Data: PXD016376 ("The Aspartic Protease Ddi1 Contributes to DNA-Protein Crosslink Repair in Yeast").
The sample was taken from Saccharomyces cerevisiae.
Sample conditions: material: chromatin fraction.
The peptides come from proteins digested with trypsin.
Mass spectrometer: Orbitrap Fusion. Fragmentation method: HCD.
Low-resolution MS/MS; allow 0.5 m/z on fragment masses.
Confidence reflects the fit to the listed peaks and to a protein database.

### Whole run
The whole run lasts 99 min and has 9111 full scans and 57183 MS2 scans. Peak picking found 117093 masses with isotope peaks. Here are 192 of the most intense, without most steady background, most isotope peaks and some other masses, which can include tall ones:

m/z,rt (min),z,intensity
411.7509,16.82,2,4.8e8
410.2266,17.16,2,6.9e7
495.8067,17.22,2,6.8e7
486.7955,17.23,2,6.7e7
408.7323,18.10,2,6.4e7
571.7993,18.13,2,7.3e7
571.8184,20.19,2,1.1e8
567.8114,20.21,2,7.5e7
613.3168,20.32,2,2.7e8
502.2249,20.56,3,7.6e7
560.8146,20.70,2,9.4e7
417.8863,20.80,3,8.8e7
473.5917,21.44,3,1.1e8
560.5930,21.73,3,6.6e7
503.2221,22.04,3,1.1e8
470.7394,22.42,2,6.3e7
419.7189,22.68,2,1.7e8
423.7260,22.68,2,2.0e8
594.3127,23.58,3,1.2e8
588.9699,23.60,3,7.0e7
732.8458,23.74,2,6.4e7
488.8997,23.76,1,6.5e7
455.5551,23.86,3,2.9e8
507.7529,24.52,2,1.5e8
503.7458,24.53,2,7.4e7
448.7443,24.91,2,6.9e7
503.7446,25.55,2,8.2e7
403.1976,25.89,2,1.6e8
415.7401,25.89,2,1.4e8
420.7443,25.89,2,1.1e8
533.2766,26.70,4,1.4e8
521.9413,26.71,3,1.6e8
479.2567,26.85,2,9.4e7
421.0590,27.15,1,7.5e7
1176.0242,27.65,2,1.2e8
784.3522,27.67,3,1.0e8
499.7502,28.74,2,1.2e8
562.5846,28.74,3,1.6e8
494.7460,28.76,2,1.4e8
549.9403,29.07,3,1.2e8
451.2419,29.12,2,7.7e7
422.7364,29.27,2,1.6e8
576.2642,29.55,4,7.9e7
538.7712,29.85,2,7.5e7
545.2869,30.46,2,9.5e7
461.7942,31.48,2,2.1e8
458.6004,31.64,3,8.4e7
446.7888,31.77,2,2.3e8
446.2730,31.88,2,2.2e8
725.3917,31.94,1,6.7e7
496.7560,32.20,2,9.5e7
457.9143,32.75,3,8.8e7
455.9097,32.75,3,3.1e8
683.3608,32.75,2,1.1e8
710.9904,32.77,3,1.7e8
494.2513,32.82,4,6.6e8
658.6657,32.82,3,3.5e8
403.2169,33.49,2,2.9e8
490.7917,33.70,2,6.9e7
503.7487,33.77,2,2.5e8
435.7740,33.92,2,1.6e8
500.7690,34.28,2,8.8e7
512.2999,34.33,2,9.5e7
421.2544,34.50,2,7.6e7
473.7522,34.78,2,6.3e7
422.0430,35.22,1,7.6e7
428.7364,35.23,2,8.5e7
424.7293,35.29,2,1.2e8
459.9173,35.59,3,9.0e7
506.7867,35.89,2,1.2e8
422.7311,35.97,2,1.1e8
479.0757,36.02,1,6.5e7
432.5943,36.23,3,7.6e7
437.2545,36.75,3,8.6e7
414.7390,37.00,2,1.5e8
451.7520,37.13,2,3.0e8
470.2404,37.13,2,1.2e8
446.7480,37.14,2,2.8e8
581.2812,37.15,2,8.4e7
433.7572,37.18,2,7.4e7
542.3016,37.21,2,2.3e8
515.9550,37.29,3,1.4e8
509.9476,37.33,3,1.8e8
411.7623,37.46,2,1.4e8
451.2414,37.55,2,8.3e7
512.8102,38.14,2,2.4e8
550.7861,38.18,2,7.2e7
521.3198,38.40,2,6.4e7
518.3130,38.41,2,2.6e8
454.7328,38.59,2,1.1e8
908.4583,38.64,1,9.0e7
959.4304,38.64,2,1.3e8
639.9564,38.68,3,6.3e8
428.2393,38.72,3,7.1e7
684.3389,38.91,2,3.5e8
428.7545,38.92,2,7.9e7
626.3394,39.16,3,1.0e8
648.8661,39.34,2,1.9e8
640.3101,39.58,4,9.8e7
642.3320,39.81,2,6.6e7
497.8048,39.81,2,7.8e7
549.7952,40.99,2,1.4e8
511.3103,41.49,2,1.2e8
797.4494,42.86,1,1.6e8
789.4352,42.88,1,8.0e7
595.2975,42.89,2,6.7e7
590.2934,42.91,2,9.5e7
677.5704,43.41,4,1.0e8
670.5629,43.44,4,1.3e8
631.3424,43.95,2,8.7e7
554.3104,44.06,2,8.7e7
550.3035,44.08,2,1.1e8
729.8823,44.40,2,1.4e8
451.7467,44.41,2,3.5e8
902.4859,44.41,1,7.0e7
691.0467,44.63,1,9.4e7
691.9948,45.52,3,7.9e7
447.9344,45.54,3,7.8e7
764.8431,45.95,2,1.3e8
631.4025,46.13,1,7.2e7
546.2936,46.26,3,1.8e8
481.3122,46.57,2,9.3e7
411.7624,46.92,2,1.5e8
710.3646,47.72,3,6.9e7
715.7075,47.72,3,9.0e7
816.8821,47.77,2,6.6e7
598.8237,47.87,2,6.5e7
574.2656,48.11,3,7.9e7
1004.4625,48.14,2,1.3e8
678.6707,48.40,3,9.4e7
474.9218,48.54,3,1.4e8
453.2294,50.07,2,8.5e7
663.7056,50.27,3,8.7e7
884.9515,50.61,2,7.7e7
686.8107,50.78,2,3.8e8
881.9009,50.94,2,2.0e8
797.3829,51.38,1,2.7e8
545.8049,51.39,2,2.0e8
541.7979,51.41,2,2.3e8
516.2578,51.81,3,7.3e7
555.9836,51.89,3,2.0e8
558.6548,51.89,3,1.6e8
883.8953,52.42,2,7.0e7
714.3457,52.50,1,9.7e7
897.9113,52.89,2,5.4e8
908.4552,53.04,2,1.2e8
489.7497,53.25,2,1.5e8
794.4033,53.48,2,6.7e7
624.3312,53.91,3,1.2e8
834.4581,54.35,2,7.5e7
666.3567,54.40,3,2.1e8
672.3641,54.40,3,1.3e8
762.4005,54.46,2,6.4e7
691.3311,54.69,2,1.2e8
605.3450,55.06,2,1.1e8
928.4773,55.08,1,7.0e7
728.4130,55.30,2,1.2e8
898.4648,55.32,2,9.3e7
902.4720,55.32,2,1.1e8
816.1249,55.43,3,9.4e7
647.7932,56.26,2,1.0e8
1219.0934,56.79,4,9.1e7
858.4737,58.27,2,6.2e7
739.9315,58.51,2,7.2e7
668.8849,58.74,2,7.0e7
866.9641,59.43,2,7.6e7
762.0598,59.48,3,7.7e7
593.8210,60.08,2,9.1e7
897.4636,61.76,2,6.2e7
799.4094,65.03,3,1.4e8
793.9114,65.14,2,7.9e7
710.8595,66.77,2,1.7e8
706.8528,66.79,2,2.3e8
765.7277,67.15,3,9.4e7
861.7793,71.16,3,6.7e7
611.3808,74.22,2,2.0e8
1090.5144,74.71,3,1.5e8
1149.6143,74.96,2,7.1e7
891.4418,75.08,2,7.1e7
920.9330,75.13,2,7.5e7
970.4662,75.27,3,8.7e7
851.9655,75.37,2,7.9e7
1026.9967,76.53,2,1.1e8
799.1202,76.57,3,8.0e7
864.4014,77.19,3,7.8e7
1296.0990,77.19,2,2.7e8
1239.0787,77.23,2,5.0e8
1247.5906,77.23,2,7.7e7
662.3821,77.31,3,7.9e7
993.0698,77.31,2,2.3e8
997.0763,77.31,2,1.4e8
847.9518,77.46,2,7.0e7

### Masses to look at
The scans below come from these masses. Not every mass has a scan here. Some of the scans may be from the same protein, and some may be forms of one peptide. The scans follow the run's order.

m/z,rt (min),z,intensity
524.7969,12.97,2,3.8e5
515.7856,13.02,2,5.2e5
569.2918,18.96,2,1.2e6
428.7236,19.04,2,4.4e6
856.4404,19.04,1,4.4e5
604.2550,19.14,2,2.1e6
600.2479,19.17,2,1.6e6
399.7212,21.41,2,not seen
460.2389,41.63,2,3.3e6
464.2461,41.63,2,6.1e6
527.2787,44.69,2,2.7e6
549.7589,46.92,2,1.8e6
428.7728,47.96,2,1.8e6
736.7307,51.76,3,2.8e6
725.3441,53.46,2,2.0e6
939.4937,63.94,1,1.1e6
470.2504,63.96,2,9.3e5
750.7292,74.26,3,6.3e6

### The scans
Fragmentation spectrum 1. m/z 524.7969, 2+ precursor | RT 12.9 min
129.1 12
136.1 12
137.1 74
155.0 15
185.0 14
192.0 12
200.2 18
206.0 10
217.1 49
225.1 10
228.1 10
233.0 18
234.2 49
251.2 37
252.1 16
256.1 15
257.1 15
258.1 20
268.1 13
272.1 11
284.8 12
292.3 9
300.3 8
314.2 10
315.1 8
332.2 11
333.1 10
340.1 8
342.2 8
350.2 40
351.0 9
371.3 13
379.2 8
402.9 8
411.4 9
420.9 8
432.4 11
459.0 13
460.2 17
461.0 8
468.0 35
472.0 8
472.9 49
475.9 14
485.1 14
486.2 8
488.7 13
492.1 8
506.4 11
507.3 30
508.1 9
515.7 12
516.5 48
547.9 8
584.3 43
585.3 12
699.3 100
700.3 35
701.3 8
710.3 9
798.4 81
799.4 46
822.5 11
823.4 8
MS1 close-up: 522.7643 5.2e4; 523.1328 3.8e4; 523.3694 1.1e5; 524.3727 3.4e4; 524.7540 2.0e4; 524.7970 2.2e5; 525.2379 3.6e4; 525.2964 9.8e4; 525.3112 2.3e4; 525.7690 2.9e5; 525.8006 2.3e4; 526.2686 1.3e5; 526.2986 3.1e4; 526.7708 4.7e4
Best match: NK(+8)VDVNVSR(+10) (0.99)
Source protein: Glutamate--tRNA ligase, cytoplasmic (GUS1, P46655)
Peak labels:
185.0: y1
234.2: b2-NH3 or y4-H2O^2
251.2: b2
272.1: y2
332.2: b3-H2O
350.2: b3
351.0: b3 M+1
371.3: y3
468.0: y8^2
485.1: y4
515.7: prec-H2O^2
584.3: y5
585.3: y5 M+1
699.3: y6
700.3: y6 M+1
798.4: y7
799.4: y7 M+1

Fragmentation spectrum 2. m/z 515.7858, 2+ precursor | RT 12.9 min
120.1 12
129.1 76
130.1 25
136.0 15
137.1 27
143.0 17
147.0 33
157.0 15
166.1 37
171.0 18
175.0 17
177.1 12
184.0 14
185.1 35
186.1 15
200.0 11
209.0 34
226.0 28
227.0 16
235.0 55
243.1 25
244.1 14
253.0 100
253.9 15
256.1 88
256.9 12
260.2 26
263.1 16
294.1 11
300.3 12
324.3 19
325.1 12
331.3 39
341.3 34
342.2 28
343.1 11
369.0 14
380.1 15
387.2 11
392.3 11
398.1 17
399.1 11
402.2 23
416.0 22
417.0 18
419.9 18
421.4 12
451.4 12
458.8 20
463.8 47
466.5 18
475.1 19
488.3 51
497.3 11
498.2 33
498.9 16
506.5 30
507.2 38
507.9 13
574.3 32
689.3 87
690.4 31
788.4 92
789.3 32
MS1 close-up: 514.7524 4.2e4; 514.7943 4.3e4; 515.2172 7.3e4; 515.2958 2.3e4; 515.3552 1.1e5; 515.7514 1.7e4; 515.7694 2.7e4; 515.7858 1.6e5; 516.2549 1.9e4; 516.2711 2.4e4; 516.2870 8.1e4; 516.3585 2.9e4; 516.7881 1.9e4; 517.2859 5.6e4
Best match: NKVDVNVSR (0.99)
Source protein: Glutamate--tRNA ligase, cytoplasmic (GUS1, P46655)
Peak labels:
175.0: y1
226.0: b2-NH3
243.1: b2
342.2: b3
458.8: y8^2
475.1: y4
574.3: y5
689.3: y6
690.4: y6 M+1
788.4: y7
789.3: y7 M+1

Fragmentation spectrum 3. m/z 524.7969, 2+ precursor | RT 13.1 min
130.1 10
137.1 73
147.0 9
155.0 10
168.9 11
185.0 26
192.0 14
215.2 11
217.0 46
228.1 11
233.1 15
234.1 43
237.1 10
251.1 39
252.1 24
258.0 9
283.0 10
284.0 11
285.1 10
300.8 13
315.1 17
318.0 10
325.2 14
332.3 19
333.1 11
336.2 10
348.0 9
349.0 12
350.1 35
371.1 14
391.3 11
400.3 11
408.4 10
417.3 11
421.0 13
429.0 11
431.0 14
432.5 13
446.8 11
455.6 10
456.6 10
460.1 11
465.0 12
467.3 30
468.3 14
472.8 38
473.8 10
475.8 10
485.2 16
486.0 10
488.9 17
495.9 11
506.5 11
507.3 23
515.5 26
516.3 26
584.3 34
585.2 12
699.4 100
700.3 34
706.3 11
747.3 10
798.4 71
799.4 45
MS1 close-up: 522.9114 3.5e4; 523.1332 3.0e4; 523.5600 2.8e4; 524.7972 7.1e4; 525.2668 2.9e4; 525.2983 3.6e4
Same precursor as scan 1 and at about the same time. The peaks in common include scan 1's b2, y1, y3, y4, y5, y6 and y7.
Best match: NK(+8)VDVNVSR(+10) (0.99)
Source protein: Glutamate--tRNA ligase, cytoplasmic (GUS1, P46655)
Peak labels:
185.0: y1
233.1: b2-H2O
234.1: b2-NH3
251.1: b2
332.3: b3-H2O
350.1: b3 or y6^2
371.1: y3
485.2: y4
584.3: y5
585.2: y5 M+1
699.4: y6
700.3: y6 M+1
798.4: y7
799.4: y7 M+1

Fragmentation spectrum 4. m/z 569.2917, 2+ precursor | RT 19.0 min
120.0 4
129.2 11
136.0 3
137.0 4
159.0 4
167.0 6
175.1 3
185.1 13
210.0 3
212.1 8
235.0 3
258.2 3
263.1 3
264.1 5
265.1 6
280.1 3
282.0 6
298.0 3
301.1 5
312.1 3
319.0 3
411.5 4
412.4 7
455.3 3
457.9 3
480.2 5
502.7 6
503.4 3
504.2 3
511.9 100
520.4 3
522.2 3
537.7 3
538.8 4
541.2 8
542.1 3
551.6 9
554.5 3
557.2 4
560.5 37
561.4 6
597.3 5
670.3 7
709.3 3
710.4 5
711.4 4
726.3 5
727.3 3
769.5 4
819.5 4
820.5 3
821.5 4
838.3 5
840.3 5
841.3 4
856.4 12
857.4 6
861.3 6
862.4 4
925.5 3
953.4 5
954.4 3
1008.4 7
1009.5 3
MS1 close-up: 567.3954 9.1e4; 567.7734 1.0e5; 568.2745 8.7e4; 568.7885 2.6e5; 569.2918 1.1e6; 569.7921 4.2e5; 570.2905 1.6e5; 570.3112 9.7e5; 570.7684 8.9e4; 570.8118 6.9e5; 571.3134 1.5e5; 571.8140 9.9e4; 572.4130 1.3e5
Best match: DR(+10)SVEENLR(+10) (0.99)
Source protein: Glutamate--tRNA ligase, cytoplasmic (GUS1, P46655)
Peak labels:
167.0: y1-H2O
185.1: y1
264.1: b2-H2O
265.1: b2-NH3
282.0: b2
412.4: y3
511.9: y8^2
541.2: y4
542.1: y4 M+1
560.5: prec-H2O^2
597.3: b5
670.3: y5
709.3: b6-NH3
726.3: b6
727.3: b6 M+1
838.3: y7-H2O
840.3: b7
856.4: y7
857.4: y7 M+1
953.4: b8
954.4: b8 M+1

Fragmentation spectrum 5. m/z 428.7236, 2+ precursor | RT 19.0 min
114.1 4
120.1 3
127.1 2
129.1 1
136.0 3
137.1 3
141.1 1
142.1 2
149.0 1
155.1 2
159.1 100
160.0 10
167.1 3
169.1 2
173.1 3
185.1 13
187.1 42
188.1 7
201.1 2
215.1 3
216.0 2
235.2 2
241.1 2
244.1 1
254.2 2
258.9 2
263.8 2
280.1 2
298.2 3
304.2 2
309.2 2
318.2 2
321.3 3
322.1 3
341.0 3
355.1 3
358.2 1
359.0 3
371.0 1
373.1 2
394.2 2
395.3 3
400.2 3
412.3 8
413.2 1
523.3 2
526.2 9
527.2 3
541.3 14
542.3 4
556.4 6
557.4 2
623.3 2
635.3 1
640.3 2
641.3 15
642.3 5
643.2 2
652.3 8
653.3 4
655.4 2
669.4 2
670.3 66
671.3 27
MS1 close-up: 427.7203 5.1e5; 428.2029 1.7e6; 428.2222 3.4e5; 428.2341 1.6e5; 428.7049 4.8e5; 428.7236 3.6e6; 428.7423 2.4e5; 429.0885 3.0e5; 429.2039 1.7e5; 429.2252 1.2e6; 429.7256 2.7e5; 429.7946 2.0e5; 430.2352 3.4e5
Relative to scan 4, this peptide measures about 281.14 Da lighter. Recurring here: scan 4's y1, y3, y4 and y5.
Best match: SVEENLR(+10) (0.99)
Source protein: Glutamate--tRNA ligase, cytoplasmic (GUS1, P46655)
Peak labels:
159.1: a2
167.1: y1-H2O
185.1: y1
187.1: b2
280.1: y2-H2O
395.3: y3-NH3
412.3: y3
413.2: y3 M+1
541.3: y4
652.3: y5-H2O
670.3: y5
671.3: y5 M+1

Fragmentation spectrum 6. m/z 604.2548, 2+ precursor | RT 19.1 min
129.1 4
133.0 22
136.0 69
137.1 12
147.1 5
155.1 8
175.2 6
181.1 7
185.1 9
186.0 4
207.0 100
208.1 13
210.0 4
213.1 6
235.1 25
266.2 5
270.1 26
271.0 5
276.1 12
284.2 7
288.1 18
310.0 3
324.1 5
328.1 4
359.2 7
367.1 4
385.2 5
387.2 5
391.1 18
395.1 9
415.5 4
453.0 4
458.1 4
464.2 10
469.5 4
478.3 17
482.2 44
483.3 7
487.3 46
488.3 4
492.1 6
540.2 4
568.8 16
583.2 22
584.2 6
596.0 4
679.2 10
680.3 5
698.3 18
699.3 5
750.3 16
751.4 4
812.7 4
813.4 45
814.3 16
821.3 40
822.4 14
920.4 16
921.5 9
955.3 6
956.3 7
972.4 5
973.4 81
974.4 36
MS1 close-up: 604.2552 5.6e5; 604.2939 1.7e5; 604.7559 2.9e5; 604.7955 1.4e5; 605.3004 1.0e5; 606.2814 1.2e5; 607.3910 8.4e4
Best match: AYC(cam)DDTPTEK(+8) (0.99)
Source protein: Glutamate--tRNA ligase, cytoplasmic (GUS1, P46655)
Peak labels:
136.0: imm Y
155.1: y1
207.0: a2
235.1: b2
266.2: y2-H2O
284.2: y2
385.2: y3
395.1: b3
464.2: y4-H2O
478.3: y8-H2O^2
482.2: y4
483.3: y4 M+1
487.3: y8^2
492.1: b4-H2O
568.8: y9^2
583.2: y5
584.2: y5 M+1
698.3: y6
699.3: y6 M+1
813.4: y7
814.3: y7 M+1
955.3: y8-H2O
956.3: y8-NH3
973.4: y8
974.4: y8 M+1

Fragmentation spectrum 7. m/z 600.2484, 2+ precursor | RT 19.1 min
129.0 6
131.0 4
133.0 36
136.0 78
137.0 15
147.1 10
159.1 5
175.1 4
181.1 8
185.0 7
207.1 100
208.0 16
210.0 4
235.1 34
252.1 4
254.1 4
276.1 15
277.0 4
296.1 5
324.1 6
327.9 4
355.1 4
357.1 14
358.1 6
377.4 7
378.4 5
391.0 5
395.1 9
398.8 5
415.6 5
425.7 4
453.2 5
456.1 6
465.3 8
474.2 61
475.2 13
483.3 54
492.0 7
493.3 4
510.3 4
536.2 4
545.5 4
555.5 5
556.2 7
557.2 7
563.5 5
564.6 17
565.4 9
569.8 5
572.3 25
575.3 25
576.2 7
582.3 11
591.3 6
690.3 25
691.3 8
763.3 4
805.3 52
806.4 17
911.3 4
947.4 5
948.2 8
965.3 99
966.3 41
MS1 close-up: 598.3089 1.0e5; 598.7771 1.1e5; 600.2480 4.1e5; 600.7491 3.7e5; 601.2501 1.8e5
Relative to scan 6, this peptide measures about 8.01 Da lighter. The peaks in common include scan 6's b2 and b3. Moved by the same mass: that scan's y1 to 147.1, y2 to 276.1, y4 to 474.2, y5 to 575.3, y6 to 690.3.
Best match: AYC(cam)DDTPTEK (0.99)
Source protein: Glutamate--tRNA ligase, cytoplasmic (GUS1, P46655)
Peak labels:
129.0: y1-H2O
136.0: imm Y
147.1: y1
207.1: a2
235.1: b2
276.1: y2
395.1: b3
456.1: y4-H2O
474.2: y4
475.2: y4 M+1
483.3: y8^2
510.3: b4
557.2: y5-H2O
564.6: y9^2
575.3: y5
576.2: y5 M+1
591.3: prec-H2O^2
690.3: y6
691.3: y6 M+1
805.3: y7
806.4: y7 M+1
947.4: y8-H2O
948.2: y8-NH3
965.3: y8
966.3: y8 M+1

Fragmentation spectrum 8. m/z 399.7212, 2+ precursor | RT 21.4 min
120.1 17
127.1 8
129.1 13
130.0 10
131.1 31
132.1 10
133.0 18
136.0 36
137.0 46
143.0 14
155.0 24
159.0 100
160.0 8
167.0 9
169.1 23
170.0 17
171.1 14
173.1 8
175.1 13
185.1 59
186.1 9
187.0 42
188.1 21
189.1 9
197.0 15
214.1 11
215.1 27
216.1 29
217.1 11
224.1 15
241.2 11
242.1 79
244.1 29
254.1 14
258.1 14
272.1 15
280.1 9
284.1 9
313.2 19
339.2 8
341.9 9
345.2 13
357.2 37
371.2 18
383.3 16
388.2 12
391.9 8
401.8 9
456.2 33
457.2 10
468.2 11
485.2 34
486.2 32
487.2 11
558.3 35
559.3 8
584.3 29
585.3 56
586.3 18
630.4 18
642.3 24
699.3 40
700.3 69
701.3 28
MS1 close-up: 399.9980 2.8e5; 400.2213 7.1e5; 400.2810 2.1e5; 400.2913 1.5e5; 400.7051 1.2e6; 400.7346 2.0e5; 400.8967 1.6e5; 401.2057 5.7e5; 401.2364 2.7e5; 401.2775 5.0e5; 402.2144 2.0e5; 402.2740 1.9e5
Compared with scan 1, the neutral mass is about 250.15 Da lighter. Recurring here: scan 1's y1, y2, y3, y4, y5 and y6.
Best match: VDVNVSR(+10) (0.99)
Source protein: Glutamate--tRNA ligase, cytoplasmic (GUS1, P46655)
Peak labels:
185.1: y1
187.0: a2
197.0: b2-H2O
215.1: b2
254.1: y2-H2O
272.1: y2
371.2: y3
468.2: y4-NH3
485.2: y4
584.3: y5
699.3: y6

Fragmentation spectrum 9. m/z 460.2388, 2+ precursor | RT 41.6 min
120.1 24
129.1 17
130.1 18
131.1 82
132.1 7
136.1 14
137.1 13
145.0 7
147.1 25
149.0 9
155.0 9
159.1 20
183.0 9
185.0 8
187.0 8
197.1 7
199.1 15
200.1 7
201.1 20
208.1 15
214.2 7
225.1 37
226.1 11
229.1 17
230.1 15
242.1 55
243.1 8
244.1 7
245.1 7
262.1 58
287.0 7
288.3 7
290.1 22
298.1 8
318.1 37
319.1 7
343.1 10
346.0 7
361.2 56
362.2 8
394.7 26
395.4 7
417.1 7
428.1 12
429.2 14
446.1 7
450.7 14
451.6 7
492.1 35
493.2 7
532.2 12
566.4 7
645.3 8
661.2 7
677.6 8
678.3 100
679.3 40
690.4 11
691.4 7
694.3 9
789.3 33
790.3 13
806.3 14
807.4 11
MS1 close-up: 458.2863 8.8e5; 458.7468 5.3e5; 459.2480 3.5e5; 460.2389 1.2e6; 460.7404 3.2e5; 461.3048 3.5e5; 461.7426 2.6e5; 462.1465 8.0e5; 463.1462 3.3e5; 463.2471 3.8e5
Best match: LQWMVDK (0.99)
Source protein: Glutamate--tRNA ligase, cytoplasmic (GUS1, P46655)
Peak labels:
129.1: y1-H2O
130.1: y1-NH3
147.1: y1
159.1: imm W
214.2: a2
225.1: b2-NH3
242.1: b2
262.1: y2
361.2: y3
362.2: y3 M+1
428.1: b3
492.1: y4
493.2: y4 M+1
661.2: y5-NH3
678.3: y5
679.3: y5 M+1
789.3: y6-NH3
790.3: y6-NH3 M+1
806.3: y6

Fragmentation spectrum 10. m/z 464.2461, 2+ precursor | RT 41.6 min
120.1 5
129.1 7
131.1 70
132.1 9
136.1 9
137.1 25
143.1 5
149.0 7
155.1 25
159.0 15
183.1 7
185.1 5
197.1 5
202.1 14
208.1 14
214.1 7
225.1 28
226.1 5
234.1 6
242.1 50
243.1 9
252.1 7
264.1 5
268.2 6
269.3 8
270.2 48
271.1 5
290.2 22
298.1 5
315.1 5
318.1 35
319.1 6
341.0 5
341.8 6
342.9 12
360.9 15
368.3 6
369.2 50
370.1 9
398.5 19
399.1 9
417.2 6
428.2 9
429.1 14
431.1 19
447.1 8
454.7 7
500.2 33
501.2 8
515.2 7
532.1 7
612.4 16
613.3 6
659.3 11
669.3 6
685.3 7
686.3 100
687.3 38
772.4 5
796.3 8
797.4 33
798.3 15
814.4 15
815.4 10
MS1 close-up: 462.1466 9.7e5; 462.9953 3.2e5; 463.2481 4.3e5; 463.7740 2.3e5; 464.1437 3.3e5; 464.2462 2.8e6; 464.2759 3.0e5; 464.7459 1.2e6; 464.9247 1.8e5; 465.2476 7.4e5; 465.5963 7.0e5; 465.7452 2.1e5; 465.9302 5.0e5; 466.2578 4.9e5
Relative to scan 9, the neutral mass is about 8.01 Da heavier. Shared peaks include scan 9's b2 and b3. Shifted by that mass: scan 9's y1 to 155.1, y2 to 270.2, y3 to 369.2, y4 to 500.2, y5 to 686.3.
Best match: LQWMVDK(+8) (0.99)
Source protein: Glutamate--tRNA ligase, cytoplasmic (GUS1, P46655)
Peak labels:
137.1: y1-H2O
155.1: y1
159.0: imm W
214.1: a2
225.1: b2-NH3
242.1: b2
252.1: y2-H2O
270.2: y2
369.2: y3
370.1: y3 M+1
428.2: b3
500.2: y4
501.2: y4 M+1
669.3: y5-NH3
686.3: y5
687.3: y5 M+1
796.3: y6-H2O
797.4: y6-NH3
798.3: y6-NH3 M+1
814.4: y6
815.4: y6 M+1

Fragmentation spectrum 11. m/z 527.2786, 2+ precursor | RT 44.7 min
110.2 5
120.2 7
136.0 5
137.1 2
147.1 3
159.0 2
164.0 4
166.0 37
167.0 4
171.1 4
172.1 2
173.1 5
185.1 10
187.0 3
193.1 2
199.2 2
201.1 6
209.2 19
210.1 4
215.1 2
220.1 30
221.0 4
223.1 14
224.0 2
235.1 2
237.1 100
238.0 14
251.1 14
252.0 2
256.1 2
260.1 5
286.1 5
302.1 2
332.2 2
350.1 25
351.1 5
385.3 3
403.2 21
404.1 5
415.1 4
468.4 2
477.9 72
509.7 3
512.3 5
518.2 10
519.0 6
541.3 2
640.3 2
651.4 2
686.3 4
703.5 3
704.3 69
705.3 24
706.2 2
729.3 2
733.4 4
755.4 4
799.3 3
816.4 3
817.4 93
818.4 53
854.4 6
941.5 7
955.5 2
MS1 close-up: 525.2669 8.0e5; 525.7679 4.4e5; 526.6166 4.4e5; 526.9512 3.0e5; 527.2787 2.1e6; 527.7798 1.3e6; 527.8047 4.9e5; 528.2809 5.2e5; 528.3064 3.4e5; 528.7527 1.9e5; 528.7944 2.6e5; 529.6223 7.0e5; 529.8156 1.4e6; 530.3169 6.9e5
Best match: VHIWDFAR(+10) (0.99)
Source protein: Glutamate--tRNA ligase, cytoplasmic (GUS1, P46655)
Peak labels:
120.2: imm F
159.0: imm W
185.1: y1
209.2: a2
237.1: b2
251.1: y4-H2O^2 or y4-NH3^2
256.1: y2
332.2: b3-H2O
350.1: b3
351.1: b3 M+1
385.3: y3-H2O
403.2: y3
404.1: y3 M+1
477.9: y7^2
651.4: b5
686.3: y5-H2O
704.3: y5
705.3: y5 M+1
799.3: y6-H2O
817.4: y6
818.4: y6 M+1

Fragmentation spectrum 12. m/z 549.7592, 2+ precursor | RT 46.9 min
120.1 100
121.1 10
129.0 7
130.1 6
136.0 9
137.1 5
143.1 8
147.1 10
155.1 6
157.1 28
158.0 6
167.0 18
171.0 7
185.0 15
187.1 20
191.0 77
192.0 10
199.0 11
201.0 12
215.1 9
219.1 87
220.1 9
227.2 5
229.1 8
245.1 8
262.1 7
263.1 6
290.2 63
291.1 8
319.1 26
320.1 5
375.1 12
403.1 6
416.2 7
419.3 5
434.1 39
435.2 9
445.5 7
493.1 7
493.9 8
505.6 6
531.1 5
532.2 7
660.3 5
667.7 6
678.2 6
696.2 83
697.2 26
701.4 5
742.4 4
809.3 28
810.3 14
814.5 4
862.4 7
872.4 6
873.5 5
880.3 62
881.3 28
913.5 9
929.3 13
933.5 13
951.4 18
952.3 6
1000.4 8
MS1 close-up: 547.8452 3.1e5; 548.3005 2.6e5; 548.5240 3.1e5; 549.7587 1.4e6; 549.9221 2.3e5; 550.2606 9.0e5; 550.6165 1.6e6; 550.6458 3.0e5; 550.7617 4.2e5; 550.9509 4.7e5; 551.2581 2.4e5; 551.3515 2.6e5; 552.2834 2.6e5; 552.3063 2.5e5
Best match: FAAIFDN(deam)GDK (0.95)
Source protein: Glutamate--tRNA ligase, cytoplasmic (GUS1, P46655)
Peak labels:
129.0: y1-H2O
147.1: y1
191.0: a2
201.0: b2-H2O
219.1: b2
245.1: y2-NH3
290.2: b3
319.1: y3
375.1: a4
403.1: b4
416.2: y4-H2O
434.1: y4
435.2: y4 M+1
531.1: y5-H2O
678.2: y6-H2O
696.2: y6
697.2: y6 M+1
809.3: y7
810.3: y7 M+1
862.4: y8-H2O
880.3: y8
881.3: y8 M+1
933.5: y9-H2O
951.4: y9
952.3: b9

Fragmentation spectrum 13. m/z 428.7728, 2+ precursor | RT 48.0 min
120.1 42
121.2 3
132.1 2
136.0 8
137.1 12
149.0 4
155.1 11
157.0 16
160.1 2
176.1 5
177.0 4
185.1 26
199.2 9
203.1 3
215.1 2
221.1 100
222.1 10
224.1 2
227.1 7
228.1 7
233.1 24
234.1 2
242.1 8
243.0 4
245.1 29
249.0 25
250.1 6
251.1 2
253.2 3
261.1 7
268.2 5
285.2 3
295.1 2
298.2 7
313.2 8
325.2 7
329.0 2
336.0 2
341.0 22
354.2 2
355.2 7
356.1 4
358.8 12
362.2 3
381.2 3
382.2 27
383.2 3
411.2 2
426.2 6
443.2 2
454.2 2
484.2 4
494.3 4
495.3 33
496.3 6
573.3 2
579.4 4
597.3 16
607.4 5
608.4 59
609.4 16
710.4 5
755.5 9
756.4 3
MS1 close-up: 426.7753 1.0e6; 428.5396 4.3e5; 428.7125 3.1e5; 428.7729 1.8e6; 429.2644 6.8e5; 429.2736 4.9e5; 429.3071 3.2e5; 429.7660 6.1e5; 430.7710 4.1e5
Best match: TFILGGLK(+8) (0.99)
Source protein: Glutamate--tRNA ligase, cytoplasmic (GUS1, P46655)
Peak labels:
120.1: imm F
137.1: y1-H2O
155.1: y1
221.1: a2
249.0: b2
268.2: y2
325.2: y3
362.2: b3
382.2: y4
383.2: y4 M+1
495.3: y5
496.3: y5 M+1
608.4: y6
609.4: y6 M+1
755.5: y7
756.4: y7 M+1

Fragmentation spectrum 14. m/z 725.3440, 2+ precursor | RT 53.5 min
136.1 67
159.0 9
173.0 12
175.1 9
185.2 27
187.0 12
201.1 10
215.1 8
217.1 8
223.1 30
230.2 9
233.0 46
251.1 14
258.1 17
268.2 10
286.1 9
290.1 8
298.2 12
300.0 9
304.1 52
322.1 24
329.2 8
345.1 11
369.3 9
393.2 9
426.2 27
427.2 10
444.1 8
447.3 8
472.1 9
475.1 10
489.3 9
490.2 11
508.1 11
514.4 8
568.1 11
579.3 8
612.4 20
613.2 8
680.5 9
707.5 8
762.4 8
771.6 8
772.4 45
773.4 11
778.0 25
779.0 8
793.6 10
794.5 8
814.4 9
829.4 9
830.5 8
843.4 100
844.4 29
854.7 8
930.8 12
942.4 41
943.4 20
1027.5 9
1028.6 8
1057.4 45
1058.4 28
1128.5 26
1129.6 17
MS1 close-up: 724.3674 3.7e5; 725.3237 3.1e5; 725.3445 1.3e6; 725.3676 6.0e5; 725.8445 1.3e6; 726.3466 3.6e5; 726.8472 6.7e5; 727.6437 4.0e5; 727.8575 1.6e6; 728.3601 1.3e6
Best match: YSAADVAC(cam)WGALR(+10) (0.99)
Source protein: Glutamate--tRNA ligase, cytoplasmic (GUS1, P46655)
Peak labels:
159.0: imm W
185.2: y1
223.1: a2
233.0: b2-H2O
251.1: b2
298.2: y2
304.1: b3-H2O
322.1: b3
369.3: y3
393.2: b4
426.2: y4
427.2: y4 M+1
490.2: b5-H2O
508.1: b5
612.4: y5
613.2: y5 M+1
772.4: y6
773.4: y6 M+1
843.4: y7
844.4: y7 M+1
942.4: y8
943.4: y8 M+1
1057.4: y9
1058.4: y9 M+1
1128.5: y10
1129.6: y10 M+1

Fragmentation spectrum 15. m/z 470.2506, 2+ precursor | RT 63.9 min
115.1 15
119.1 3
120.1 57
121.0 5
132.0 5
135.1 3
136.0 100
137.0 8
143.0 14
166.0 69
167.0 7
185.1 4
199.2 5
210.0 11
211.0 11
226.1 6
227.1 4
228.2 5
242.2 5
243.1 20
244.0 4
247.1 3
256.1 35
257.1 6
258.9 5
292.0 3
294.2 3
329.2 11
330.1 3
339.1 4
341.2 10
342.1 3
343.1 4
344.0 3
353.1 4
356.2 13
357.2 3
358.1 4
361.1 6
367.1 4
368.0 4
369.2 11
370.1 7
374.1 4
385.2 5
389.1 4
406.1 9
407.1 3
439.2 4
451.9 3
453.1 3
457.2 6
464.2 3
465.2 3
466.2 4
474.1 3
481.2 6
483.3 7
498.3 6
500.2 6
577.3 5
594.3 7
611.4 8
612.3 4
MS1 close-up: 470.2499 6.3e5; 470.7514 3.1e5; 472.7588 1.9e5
Best match: AALLNQYF (0.99)
Source protein: Glutamate--tRNA ligase, cytoplasmic (GUS1, P46655)
Peak labels:
115.1: a2
120.1: imm F
136.0: imm Y
143.0: b2
166.0: y1
228.2: a3
256.1: b3
329.2: y2
369.2: b4
439.2: y3-H2O
457.2: y3
483.3: b5
594.3: b6-NH3
611.4: b6
612.3: b6 M+1

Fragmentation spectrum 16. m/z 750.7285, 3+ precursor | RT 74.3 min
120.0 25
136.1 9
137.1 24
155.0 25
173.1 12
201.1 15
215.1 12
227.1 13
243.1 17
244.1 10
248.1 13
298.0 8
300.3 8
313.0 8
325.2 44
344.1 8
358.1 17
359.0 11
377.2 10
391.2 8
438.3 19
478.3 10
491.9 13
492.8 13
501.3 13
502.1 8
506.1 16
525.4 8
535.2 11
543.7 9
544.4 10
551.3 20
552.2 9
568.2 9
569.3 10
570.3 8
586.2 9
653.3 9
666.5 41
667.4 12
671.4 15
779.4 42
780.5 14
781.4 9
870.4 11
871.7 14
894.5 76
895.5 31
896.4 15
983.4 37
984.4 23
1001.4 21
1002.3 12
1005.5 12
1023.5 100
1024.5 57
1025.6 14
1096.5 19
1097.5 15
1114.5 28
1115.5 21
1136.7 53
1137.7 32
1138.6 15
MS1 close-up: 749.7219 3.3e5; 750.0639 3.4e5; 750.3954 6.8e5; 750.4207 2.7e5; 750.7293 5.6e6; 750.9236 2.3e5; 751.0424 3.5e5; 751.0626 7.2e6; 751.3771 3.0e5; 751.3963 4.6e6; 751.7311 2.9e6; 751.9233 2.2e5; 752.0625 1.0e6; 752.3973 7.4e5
Best match: EK(+8)EEFQDSILEDLDLLGIK(+8) (0.99)
Source protein: Glutamate--tRNA ligase, cytoplasmic (GUS1, P46655)
Peak labels:
120.0: imm F
137.1: y1-H2O
155.0: y1
248.1: b2-H2O
325.2: y3
377.2: b3-H2O
391.2: b6-H2O^2
438.3: y4
501.3: b8^2
551.3: y5
552.2: y5 M+1
569.3: y10^2
653.3: b5-H2O
666.5: y6
667.4: y6 M+1
671.4: b5
779.4: y7
780.5: y7 M+1
894.5: y8
895.5: y8 M+1
1001.4: b8
1002.3: b8 M+1
1005.5: y9-H2O
1023.5: y9
1024.5: y9 M+1
1114.5: b9
1115.5: b9 M+1
1136.7: y10
1137.7: y10 M+1

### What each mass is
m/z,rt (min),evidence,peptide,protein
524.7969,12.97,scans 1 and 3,NK(+8)VDVNVSR(+10),GUS1
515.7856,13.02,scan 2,NKVDVNVSR,GUS1
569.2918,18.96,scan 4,DR(+10)SVEENLR(+10),GUS1
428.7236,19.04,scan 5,SVEENLR(+10),GUS1
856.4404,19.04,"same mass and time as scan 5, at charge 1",SVEENLR(+10),GUS1
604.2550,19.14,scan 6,AYC(cam)DDTPTEK(+8),GUS1
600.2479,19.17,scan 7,AYC(cam)DDTPTEK,GUS1
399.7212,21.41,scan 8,VDVNVSR(+10),GUS1
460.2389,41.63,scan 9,LQWMVDK,GUS1
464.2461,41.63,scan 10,LQWMVDK(+8),GUS1
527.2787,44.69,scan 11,VHIWDFAR(+10),GUS1
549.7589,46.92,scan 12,FAAIFDN(deam)GDK,GUS1
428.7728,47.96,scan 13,TFILGGLK(+8),GUS1
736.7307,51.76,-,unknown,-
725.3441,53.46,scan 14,YSAADVAC(cam)WGALR(+10),GUS1
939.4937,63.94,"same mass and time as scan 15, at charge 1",AALLNQYF,GUS1
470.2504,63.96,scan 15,AALLNQYF,GUS1
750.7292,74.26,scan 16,EK(+8)EEFQDSILEDLDLLGIK(+8),GUS1

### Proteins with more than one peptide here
- Scans 1, 2, 3, 4, 5, 6, 7, 8, 9, 10, 11, 12, 13, 14, 15 and 16: 12 peptides of Glutamate--tRNA ligase, cytoplasmic (GUS1, P46655). These scans cover residues 63-72, 109-129, 140-148, 221-228, 248-266, 293-302, 317-325, 423-430 and 443-449 of its 708 residues.